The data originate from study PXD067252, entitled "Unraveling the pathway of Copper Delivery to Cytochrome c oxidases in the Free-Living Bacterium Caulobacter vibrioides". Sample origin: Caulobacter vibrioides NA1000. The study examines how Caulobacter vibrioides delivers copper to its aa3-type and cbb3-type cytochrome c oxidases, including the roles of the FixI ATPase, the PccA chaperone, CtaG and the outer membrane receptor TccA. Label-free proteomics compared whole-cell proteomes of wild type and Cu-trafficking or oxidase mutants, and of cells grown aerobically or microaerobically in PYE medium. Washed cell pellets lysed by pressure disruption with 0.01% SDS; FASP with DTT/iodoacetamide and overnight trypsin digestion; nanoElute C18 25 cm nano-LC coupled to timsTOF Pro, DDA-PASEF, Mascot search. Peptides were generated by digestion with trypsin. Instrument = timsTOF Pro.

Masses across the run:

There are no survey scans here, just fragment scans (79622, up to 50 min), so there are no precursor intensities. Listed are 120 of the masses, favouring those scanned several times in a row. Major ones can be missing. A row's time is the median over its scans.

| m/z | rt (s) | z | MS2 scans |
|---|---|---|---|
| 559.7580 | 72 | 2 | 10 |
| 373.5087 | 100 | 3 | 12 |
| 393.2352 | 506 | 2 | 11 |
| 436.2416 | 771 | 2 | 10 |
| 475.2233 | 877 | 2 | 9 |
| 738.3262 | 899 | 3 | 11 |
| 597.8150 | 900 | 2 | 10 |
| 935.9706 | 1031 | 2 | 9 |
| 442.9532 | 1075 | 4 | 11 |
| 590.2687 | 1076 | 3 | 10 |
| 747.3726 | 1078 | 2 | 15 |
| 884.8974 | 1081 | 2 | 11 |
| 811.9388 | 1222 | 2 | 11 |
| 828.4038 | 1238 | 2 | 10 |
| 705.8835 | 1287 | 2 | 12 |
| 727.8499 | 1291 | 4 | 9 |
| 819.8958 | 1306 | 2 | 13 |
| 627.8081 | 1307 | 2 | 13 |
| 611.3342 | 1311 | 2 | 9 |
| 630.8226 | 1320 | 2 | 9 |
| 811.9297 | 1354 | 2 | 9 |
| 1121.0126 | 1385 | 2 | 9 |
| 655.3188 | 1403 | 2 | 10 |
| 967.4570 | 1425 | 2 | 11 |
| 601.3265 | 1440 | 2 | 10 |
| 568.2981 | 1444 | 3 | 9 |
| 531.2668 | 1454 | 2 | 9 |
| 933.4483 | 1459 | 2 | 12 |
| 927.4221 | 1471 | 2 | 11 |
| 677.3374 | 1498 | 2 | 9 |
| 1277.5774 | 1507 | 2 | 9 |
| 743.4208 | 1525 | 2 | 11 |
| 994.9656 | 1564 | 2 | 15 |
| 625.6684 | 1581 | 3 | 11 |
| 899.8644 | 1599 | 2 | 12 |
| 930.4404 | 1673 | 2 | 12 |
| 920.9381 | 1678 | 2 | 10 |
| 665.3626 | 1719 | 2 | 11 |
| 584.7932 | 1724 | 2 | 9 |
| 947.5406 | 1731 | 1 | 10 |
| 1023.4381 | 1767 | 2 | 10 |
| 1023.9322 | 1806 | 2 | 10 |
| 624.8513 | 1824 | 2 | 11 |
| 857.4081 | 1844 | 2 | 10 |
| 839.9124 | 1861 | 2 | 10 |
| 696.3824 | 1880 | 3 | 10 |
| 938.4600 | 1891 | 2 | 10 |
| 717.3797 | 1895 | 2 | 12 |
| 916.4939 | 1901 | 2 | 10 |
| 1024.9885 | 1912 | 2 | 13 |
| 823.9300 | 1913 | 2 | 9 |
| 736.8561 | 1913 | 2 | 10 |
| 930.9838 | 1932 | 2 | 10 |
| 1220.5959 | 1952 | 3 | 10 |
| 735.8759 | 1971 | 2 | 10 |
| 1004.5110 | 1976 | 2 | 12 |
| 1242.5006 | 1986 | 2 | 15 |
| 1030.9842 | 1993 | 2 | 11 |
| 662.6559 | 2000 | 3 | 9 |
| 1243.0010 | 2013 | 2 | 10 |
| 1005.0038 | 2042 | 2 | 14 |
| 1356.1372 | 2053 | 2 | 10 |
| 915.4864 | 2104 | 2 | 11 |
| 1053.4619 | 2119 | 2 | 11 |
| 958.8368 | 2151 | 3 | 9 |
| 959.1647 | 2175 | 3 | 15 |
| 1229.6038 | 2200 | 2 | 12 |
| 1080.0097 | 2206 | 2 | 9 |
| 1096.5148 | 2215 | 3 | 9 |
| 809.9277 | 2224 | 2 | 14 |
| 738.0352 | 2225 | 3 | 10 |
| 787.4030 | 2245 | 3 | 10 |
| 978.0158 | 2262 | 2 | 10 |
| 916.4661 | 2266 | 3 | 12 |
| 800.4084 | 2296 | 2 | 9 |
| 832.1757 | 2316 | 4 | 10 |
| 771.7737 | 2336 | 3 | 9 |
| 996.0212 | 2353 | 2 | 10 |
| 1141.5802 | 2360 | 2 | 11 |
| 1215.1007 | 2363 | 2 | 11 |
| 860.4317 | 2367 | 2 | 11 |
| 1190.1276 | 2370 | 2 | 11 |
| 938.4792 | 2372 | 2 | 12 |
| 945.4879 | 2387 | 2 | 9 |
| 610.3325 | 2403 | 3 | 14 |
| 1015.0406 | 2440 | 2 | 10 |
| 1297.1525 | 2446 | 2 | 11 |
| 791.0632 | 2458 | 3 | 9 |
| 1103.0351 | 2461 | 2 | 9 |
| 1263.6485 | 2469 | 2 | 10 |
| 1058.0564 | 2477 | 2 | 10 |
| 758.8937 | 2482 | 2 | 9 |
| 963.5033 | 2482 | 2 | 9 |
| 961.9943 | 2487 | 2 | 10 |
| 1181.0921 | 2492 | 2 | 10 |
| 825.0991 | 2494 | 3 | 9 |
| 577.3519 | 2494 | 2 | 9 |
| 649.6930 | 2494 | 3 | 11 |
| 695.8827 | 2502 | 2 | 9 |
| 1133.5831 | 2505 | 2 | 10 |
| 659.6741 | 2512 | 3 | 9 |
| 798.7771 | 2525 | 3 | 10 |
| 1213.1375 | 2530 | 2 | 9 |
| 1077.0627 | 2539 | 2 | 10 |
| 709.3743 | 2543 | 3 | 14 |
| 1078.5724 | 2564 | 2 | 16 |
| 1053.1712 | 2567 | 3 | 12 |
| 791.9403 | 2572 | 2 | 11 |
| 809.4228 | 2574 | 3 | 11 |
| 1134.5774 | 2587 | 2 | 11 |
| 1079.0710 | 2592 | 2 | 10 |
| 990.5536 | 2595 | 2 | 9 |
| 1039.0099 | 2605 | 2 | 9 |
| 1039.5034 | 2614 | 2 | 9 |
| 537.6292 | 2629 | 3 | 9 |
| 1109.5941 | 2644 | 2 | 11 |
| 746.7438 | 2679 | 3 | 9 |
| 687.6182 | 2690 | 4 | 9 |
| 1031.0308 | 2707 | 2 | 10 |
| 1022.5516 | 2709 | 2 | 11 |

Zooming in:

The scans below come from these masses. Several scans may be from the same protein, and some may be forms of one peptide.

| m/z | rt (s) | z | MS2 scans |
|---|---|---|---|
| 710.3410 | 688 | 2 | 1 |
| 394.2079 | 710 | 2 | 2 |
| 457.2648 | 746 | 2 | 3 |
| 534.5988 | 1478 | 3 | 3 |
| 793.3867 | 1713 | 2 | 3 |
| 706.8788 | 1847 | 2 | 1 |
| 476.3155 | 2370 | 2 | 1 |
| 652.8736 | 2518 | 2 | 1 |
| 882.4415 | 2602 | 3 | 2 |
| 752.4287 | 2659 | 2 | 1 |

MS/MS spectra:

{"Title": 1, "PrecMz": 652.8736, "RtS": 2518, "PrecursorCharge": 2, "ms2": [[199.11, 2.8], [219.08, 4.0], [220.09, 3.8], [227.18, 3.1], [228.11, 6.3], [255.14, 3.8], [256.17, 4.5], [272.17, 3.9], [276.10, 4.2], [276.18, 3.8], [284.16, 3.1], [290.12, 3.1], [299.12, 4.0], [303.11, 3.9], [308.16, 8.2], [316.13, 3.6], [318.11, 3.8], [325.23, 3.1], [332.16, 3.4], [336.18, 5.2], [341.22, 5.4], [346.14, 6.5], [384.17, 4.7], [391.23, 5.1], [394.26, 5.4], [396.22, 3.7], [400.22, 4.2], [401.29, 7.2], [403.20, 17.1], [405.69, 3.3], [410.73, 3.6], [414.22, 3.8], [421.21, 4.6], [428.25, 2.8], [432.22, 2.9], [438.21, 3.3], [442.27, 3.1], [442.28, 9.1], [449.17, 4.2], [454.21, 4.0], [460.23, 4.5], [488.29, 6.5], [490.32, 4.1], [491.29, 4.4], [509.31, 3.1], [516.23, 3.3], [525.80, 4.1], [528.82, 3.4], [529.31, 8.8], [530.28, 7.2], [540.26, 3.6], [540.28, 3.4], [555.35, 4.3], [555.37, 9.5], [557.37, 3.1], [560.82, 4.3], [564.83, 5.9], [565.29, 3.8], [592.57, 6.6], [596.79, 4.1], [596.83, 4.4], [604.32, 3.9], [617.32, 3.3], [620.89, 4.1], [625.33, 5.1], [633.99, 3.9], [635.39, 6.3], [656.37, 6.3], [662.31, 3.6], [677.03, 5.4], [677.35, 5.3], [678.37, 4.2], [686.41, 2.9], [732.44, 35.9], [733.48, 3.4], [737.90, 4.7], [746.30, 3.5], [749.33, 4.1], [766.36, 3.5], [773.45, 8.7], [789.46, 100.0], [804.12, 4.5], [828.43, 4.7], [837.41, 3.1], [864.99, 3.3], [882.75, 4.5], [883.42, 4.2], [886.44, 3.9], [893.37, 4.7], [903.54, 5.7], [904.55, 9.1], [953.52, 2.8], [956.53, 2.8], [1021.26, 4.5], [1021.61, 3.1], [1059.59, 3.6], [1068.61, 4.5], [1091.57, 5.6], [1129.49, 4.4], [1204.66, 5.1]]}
Likeliest peptide: IAAM[+15.9949]LGPSFLLR (confidence 99%)
Ions assigned:
m/z 256.17: b_3+
m/z 332.16: internal PSF
m/z 401.29: y_3+
m/z 403.20: b_4+
m/z 528.82: y_10-CH4SO++
m/z 560.82: y_10++
m/z 635.39: y_5+
m/z 732.44: y_6+
m/z 789.46: y_7+
m/z 886.44: b_9-H2O+

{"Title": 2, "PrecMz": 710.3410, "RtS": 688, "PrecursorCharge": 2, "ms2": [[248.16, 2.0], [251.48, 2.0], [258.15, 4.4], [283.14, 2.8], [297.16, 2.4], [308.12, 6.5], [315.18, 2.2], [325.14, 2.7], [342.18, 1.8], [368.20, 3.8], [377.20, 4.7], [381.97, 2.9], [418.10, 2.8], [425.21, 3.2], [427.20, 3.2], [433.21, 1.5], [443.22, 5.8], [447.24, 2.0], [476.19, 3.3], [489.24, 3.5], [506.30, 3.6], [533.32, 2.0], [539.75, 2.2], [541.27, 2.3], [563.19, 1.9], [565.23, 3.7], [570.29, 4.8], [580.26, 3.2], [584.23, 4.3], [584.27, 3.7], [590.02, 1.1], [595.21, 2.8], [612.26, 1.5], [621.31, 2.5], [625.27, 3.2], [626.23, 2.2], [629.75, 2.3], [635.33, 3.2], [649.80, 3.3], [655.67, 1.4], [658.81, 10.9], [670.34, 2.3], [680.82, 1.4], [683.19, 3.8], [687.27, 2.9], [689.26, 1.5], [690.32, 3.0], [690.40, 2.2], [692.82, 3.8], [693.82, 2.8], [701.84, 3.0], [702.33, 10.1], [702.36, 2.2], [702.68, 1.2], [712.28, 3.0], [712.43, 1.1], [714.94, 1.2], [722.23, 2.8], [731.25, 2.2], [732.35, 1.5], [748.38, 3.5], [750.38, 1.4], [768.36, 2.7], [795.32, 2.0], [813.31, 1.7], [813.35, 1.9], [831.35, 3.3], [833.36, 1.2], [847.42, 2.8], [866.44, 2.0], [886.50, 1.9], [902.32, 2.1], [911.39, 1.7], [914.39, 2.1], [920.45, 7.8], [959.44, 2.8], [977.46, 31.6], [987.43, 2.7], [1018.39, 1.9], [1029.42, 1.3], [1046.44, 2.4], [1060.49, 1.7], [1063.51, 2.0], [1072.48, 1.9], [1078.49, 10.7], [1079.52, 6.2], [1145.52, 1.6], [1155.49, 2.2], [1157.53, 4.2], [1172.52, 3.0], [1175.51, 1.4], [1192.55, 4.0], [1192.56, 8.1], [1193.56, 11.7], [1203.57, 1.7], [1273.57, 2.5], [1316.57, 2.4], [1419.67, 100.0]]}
Likeliest peptide: NLNTGGDNEKETK (confidence 99%)
Ions assigned:
m/z 248.16: y_2+
m/z 342.18: b_3+
m/z 377.20: y_3+
m/z 425.21: b_4-H2O+
m/z 443.22: b_4+
m/z 489.24: y_9++
m/z 539.75: y_10++
m/z 701.84: prec-NH3++
m/z 748.38: y_6+
m/z 920.45: y_8+
m/z 959.44: y_9-H2O+
m/z 977.46: y_9+
m/z 1060.49: y_10-H2O+
m/z 1078.49: y_10+
m/z 1155.49: b_11-NH3+
m/z 1172.52: b_11+
m/z 1175.51: y_11-NH3+
m/z 1192.55: y_11+
m/z 1273.57: b_12+
m/z 1419.67: prec+

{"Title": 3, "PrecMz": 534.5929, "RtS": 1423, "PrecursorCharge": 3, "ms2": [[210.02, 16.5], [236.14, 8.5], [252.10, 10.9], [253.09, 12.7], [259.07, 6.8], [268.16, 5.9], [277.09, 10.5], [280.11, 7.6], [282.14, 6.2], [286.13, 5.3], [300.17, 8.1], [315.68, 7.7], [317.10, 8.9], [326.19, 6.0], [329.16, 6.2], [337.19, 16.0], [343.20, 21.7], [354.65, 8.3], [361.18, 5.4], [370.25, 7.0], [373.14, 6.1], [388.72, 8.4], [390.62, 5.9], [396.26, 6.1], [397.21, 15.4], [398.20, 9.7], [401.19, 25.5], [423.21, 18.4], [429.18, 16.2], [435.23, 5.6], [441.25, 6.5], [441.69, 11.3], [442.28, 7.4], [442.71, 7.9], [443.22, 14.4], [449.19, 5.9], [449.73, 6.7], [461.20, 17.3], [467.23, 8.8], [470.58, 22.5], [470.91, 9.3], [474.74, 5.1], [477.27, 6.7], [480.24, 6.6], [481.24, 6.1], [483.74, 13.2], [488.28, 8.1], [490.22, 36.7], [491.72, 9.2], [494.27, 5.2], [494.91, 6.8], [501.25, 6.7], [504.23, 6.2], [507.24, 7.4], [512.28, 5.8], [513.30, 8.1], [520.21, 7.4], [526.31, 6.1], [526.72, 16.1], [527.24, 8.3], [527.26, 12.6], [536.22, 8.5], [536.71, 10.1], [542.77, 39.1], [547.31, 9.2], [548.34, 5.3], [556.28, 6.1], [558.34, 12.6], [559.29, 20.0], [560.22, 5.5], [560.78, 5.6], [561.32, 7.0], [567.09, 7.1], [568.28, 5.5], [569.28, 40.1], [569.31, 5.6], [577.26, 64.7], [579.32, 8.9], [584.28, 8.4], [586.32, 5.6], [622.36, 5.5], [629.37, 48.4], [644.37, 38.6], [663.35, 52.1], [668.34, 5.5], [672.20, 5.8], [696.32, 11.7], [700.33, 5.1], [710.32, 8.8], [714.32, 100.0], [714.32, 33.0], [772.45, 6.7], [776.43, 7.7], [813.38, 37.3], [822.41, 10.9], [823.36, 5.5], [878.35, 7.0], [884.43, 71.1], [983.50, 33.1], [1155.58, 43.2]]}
Likeliest peptide: EM[+15.9949]GIATVAVHSEADR (confidence 99%)
Ions assigned:
m/z 259.07: b_2-H2O+
m/z 277.09: b_2+
m/z 343.20: internal GIAT
m/z 361.18: y_3+
m/z 429.18: b_4-H2O+
m/z 442.71: y_8++
m/z 483.74: y_9-NH3++
m/z 490.22: y_4+
m/z 542.77: y_10++
m/z 569.28: y_11-H2O++
m/z 577.26: y_5+
m/z 663.35: y_13++
m/z 696.32: y_6-H2O+
m/z 700.33: b_7-H2O+
m/z 714.32: y_6+
m/z 714.32: b_14++
m/z 813.38: y_7+
m/z 884.43: y_8+
m/z 983.50: y_9+
m/z 1155.58: y_11+

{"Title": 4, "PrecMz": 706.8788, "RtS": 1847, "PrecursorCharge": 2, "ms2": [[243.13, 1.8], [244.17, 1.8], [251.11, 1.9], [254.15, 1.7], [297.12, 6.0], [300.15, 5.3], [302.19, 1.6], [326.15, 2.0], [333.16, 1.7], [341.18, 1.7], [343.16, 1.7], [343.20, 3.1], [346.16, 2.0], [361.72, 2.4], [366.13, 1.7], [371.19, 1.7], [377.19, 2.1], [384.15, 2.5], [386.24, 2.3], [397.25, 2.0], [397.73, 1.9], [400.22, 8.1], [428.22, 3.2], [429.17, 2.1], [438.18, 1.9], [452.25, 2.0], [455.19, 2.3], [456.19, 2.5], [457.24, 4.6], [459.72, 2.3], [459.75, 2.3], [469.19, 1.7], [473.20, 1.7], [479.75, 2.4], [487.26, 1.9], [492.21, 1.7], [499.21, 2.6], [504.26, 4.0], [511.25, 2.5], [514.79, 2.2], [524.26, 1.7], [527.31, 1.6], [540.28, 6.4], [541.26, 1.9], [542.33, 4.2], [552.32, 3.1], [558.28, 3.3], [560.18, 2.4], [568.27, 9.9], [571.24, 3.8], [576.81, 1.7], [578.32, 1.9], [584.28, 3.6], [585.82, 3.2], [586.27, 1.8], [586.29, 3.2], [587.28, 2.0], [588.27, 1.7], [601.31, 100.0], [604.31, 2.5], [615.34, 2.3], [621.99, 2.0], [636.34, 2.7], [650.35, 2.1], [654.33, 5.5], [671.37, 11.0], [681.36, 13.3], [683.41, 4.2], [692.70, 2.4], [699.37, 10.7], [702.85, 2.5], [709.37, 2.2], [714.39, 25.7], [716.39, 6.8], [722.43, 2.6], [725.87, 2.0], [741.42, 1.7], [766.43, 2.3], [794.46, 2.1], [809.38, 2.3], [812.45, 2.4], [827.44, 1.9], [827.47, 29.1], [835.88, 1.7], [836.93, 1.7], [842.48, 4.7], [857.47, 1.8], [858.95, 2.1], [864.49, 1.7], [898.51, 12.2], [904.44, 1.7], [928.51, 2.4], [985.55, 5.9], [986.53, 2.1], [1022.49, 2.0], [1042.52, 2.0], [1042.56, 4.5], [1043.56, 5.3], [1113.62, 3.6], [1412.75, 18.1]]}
Likeliest peptide: LEGAGSALLPGQSGR (confidence 99%)
Ions assigned:
m/z 243.13: b_2+
m/z 300.15: b_3+
m/z 343.20: a_4+
m/z 371.19: b_4+
m/z 400.22: a_5+
m/z 428.22: b_5+
m/z 504.26: y_5+
m/z 568.27: b_7-H2O+
m/z 576.81: y_13-H2O++
m/z 584.28: y_6-NH3+
m/z 585.82: y_13++
m/z 586.29: b_7+
m/z 601.31: y_6+
m/z 650.35: y_14++
m/z 671.37: a_8+
m/z 681.36: b_8-H2O+
m/z 699.37: b_8+
m/z 714.39: y_7+
m/z 794.46: b_9-H2O+
m/z 812.45: b_9+
m/z 827.47: y_8+
m/z 898.51: y_9+
m/z 985.55: y_10+
m/z 1042.56: y_11+
m/z 1043.56: y_11+ M+1
m/z 1113.62: y_12+
m/z 1412.75: prec+

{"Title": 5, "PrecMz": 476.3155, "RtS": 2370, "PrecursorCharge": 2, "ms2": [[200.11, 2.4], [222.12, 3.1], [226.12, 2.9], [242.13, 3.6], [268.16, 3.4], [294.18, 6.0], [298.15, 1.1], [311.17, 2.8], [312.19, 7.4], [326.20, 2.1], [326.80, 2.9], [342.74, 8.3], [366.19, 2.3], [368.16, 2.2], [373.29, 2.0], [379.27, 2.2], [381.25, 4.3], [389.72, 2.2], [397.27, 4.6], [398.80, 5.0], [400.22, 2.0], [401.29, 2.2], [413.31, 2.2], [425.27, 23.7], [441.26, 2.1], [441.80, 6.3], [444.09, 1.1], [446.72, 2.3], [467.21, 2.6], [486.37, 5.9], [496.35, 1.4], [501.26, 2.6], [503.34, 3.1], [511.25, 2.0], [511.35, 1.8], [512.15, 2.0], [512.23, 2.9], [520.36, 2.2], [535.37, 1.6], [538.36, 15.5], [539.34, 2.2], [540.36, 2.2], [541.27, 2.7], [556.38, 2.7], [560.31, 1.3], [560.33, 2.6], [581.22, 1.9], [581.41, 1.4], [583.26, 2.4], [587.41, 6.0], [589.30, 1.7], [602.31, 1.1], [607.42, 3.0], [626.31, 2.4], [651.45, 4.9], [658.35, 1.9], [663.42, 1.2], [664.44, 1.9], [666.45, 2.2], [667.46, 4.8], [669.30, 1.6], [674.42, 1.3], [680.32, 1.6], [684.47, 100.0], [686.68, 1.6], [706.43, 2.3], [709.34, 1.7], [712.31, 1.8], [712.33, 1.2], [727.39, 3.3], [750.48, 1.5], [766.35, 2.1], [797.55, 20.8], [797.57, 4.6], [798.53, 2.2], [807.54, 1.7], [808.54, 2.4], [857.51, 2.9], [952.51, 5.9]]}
Likeliest peptide: GPLPTILIK (confidence 95%)
Ions assigned:
m/z 268.16: b_3+
m/z 342.74: y_6++
m/z 425.27: internal LPTI
m/z 486.37: y_4+
m/z 538.36: internal PTILI
m/z 587.41: y_5+
m/z 666.45: y_6-H2O+
m/z 674.42: b_7-H2O+
m/z 684.47: y_6+
m/z 797.55: y_7+

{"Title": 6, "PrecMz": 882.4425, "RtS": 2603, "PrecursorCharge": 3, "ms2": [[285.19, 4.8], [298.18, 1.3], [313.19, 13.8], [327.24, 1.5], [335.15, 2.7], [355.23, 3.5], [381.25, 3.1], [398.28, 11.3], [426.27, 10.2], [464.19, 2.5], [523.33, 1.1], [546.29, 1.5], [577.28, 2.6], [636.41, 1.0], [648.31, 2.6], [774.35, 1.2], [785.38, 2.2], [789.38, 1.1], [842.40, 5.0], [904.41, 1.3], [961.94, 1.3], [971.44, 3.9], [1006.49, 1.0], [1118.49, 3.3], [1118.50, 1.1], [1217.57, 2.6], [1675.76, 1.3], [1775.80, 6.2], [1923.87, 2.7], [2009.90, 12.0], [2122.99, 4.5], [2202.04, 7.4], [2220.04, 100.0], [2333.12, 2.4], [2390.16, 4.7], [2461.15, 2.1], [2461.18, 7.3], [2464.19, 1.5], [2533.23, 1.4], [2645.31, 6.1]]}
Likeliest peptide: IAAGLPLSFTQDDVVFEGHAIEC[+57.0215]R (confidence 99%)
Ions assigned:
m/z 285.19: a_4+
m/z 313.19: b_4+
m/z 335.15: y_2+
m/z 381.25: internal GLPL
m/z 398.28: a_5+
m/z 426.27: b_5+
m/z 464.19: y_3+
m/z 523.33: b_6+
m/z 546.29: internal PLSFT
m/z 577.28: y_4+
m/z 636.41: b_7+
m/z 648.31: y_5+
m/z 785.38: y_6+
m/z 842.40: y_7+
m/z 961.94: y_16++
m/z 971.44: y_8+
m/z 1118.50: y_9+
m/z 1217.57: y_10+
m/z 1775.80: y_15+
m/z 2009.90: y_17+
m/z 2122.99: y_18+
m/z 2202.04: y_19-H2O+
m/z 2220.04: y_19+
m/z 2333.12: y_20+
m/z 2390.16: y_21+
m/z 2461.18: y_22+
m/z 2645.31: prec+

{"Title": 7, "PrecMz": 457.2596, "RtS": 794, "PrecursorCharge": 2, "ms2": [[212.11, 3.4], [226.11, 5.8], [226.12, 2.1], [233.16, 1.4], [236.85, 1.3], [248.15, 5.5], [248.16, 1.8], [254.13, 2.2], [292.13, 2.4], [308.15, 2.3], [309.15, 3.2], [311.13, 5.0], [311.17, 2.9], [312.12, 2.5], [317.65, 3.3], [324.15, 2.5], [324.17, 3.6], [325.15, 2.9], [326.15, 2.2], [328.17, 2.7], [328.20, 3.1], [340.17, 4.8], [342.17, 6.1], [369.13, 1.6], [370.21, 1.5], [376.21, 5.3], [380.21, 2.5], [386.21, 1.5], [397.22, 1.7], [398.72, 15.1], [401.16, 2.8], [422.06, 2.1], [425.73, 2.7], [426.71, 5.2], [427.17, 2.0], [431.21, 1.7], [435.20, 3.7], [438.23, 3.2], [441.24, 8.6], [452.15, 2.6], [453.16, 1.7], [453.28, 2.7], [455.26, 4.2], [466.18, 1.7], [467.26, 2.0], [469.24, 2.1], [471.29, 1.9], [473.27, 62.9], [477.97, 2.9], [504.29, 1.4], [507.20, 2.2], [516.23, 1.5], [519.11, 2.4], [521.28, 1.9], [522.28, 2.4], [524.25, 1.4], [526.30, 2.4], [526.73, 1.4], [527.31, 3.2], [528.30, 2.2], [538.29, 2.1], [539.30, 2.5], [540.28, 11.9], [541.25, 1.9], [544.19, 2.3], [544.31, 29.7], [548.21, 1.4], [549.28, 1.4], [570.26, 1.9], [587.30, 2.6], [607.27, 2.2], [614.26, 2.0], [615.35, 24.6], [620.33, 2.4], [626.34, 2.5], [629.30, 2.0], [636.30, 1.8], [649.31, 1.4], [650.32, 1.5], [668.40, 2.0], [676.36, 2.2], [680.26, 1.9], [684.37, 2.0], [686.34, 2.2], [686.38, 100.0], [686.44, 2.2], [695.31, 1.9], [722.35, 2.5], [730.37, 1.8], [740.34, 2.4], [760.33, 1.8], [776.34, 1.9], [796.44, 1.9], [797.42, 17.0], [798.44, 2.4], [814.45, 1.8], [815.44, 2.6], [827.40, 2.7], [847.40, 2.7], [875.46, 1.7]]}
Likeliest peptide: VQAAAPQTK (confidence 99%)
Ions assigned:
m/z 248.16: y_2+
m/z 311.17: internal AAAP
m/z 342.17: internal QAAA
m/z 370.21: b_4+
m/z 376.21: y_3+
m/z 398.72: y_8-H2O++
m/z 441.24: b_5+
m/z 455.26: y_4-H2O+
m/z 473.27: y_4+
m/z 526.30: y_5-H2O+
m/z 538.29: b_6+
m/z 544.31: y_5+
m/z 615.35: y_6+
m/z 686.38: y_7+
m/z 796.44: y_8-H2O+
m/z 797.42: y_8-NH3+
m/z 814.45: y_8+

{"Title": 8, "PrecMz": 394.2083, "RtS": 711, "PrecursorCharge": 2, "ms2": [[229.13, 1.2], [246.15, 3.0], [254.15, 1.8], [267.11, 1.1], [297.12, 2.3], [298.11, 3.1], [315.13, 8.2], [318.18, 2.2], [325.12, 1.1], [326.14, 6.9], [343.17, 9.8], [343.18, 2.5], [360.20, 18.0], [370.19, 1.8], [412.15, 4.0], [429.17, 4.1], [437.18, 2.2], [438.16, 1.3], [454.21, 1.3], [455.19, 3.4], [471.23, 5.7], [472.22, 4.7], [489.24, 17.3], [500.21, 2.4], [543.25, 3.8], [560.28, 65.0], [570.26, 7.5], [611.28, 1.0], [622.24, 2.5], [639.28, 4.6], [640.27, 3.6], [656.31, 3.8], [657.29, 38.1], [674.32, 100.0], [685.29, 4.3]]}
Likeliest peptide: INAENAR (confidence 99%)
Ions assigned:
m/z 229.13: y_2-NH3+
m/z 246.15: y_2+
m/z 297.12: internal NAE-H2O
m/z 315.13: internal NAE
m/z 343.17: y_3-NH3+
m/z 360.20: y_3+
m/z 429.17: internal NAEN
m/z 471.23: y_4-H2O+
m/z 472.22: y_4-NH3+
m/z 489.24: y_4+
m/z 543.25: y_5-NH3+
m/z 560.28: y_5+
m/z 656.31: y_6-H2O+
m/z 657.29: y_6-NH3+
m/z 674.32: y_6+

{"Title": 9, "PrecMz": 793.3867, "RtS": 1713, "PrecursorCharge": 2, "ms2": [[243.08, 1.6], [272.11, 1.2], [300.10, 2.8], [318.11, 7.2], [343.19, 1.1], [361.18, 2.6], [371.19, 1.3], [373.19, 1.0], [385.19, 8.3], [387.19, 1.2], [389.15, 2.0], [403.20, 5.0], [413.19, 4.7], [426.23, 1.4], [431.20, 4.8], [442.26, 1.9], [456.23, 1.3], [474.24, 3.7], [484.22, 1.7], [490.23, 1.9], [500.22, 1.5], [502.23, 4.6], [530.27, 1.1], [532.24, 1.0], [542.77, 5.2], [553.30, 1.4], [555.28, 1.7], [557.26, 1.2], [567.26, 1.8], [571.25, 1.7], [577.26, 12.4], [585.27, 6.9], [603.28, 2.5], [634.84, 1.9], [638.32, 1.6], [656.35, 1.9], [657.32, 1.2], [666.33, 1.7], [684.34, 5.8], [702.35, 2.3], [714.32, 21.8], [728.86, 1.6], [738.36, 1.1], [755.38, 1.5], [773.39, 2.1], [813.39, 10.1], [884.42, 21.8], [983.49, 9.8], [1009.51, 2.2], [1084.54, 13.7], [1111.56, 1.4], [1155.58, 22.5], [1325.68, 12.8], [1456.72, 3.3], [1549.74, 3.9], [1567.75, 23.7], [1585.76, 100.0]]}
Compared with scan 3, this peptide measures about 16.00 Da lighter. Shared peaks include that scan's y_4+, y_5+, y_6+, y_7+, y_8+, y_9+, y_10++ and y_11+.
Likeliest peptide: EMGIATVAVHSEADR (confidence 99%)
Ions assigned:
m/z 243.08: b_2-H2O+
m/z 300.10: b_3-H2O+
m/z 318.11: b_3+
m/z 343.19: internal GIAT
m/z 361.18: y_3+
m/z 403.20: a_4+
m/z 413.19: b_4-H2O+
m/z 431.20: b_4+
m/z 474.24: a_5+
m/z 484.22: b_5-H2O+
m/z 490.23: y_4+
m/z 502.23: b_5+
m/z 542.77: y_10++
m/z 577.26: y_5+
m/z 585.27: b_6-H2O+
m/z 603.28: b_6+
m/z 634.84: y_12++
m/z 684.34: b_7-H2O+
m/z 702.35: b_7+
m/z 714.32: y_6+
m/z 728.86: y_14++
m/z 755.38: b_8-H2O+
m/z 773.39: b_8+
m/z 813.39: y_7+
m/z 884.42: y_8+
m/z 983.49: y_9+
m/z 1009.51: b_10+
m/z 1084.54: y_10+
m/z 1155.58: y_11+
m/z 1325.68: y_13+
m/z 1456.72: y_14+
m/z 1585.76: prec+

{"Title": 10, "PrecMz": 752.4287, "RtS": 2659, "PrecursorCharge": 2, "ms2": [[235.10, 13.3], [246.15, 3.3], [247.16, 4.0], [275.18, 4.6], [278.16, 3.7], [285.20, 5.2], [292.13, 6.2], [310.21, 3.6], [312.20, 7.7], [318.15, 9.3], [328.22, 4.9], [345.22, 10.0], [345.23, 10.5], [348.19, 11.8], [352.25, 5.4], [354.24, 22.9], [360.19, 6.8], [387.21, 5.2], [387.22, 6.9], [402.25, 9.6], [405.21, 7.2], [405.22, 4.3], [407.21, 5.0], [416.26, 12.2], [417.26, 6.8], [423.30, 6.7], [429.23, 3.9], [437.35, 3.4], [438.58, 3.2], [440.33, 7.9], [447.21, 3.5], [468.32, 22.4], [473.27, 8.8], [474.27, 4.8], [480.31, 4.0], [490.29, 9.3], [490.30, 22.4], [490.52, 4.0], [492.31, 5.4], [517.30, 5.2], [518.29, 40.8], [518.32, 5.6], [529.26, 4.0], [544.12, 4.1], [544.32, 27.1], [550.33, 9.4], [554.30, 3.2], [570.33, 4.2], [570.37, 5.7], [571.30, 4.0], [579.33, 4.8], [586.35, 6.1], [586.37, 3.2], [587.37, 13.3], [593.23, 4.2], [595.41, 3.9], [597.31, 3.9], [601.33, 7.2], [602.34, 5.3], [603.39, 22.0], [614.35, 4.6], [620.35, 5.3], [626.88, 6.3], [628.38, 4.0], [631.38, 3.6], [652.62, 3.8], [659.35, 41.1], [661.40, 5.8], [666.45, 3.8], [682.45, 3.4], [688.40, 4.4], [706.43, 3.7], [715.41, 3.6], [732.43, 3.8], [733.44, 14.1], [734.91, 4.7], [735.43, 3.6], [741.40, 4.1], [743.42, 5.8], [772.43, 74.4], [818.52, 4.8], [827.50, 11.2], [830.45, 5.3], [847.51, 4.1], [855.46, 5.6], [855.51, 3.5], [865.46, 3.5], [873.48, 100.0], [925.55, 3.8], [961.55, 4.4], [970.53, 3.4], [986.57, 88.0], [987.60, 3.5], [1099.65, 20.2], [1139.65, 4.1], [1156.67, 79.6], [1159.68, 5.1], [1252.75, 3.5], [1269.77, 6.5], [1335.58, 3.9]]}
Likeliest peptide: YALGLLTLDQAVAR (confidence 99%)
Ions assigned:
m/z 235.10: b_2+
m/z 246.15: y_2+
m/z 310.21: internal LLT-H2O
m/z 328.22: internal LLT
m/z 345.23: y_3+
m/z 348.19: b_3+
m/z 387.21: b_4-H2O+
m/z 405.21: b_4+
m/z 416.26: y_4+
m/z 490.30: a_5+
m/z 518.29: b_5+
m/z 544.32: y_5+
m/z 550.33: y_10++
m/z 570.33: y_11-NH3++
m/z 603.39: a_6+
m/z 631.38: b_6+
m/z 659.35: y_6+
m/z 732.43: b_7+
m/z 743.42: prec-H2O++
m/z 772.43: y_7+
m/z 827.50: b_8-H2O+
m/z 855.46: y_8-H2O+
m/z 873.48: y_8+
m/z 986.57: y_9+
m/z 1099.65: y_10+
m/z 1139.65: y_11-NH3+
m/z 1156.67: y_11+
m/z 1269.77: y_12+

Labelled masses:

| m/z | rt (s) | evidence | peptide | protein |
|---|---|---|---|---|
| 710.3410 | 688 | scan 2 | NLNTGGDNEKETK | Acyl esterase protein (A0A0H3C6W3) |
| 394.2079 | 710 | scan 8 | INAENAR | Biotin carboxylase (A0A0H3CAS3) |
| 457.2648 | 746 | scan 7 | VQAAAPQTK | MobA-like NTP transferase domain protein (A0A0H3C7K8) |
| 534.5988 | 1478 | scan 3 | EM[+15.9949]GIATVAVHSEADR | Biotin carboxylase (A0A0H3CAS3) |
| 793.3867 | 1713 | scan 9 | EMGIATVAVHSEADR | Biotin carboxylase (A0A0H3CAS3) |
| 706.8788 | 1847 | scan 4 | LEGAGSALLPGQSGR | Cell wall hydrolase family protein (A0A0H3CDU3) |
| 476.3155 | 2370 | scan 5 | GPLPTILIK | Acyl esterase protein (A0A0H3C6W3) |
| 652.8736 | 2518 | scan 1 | IAAM[+15.9949]LGPSFLLR | MobA-like NTP transferase domain protein (A0A0H3C7K8) |
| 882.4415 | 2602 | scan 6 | IAAGLPLSFTQDDVVFEGHAIEC[+57.0215]R | Biotin carboxylase (A0A0H3CAS3) |
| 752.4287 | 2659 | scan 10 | YALGLLTLDQAVAR | MobA-like NTP transferase domain protein (A0A0H3C7K8) |

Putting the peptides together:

- Scans 1, 7 and 10: 3 peptides of MobA-like NTP transferase domain protein (CCNA_01211, A0A0H3C7K8). These scans cover residues 167-175 and 219-244 of its 291 residues.
- Scans 2 and 5: 2 peptides of Acyl esterase protein (CCNA_00989, A0A0H3C6W3). These scans cover residues 69-77 and 595-607 of its 633 residues.
- Scans 3, 6, 8 and 9: 3 peptides of Biotin carboxylase (CCNA_01961, A0A0H3CAS3). These scans cover residues 23-37 and 314-344 of its 448 residues.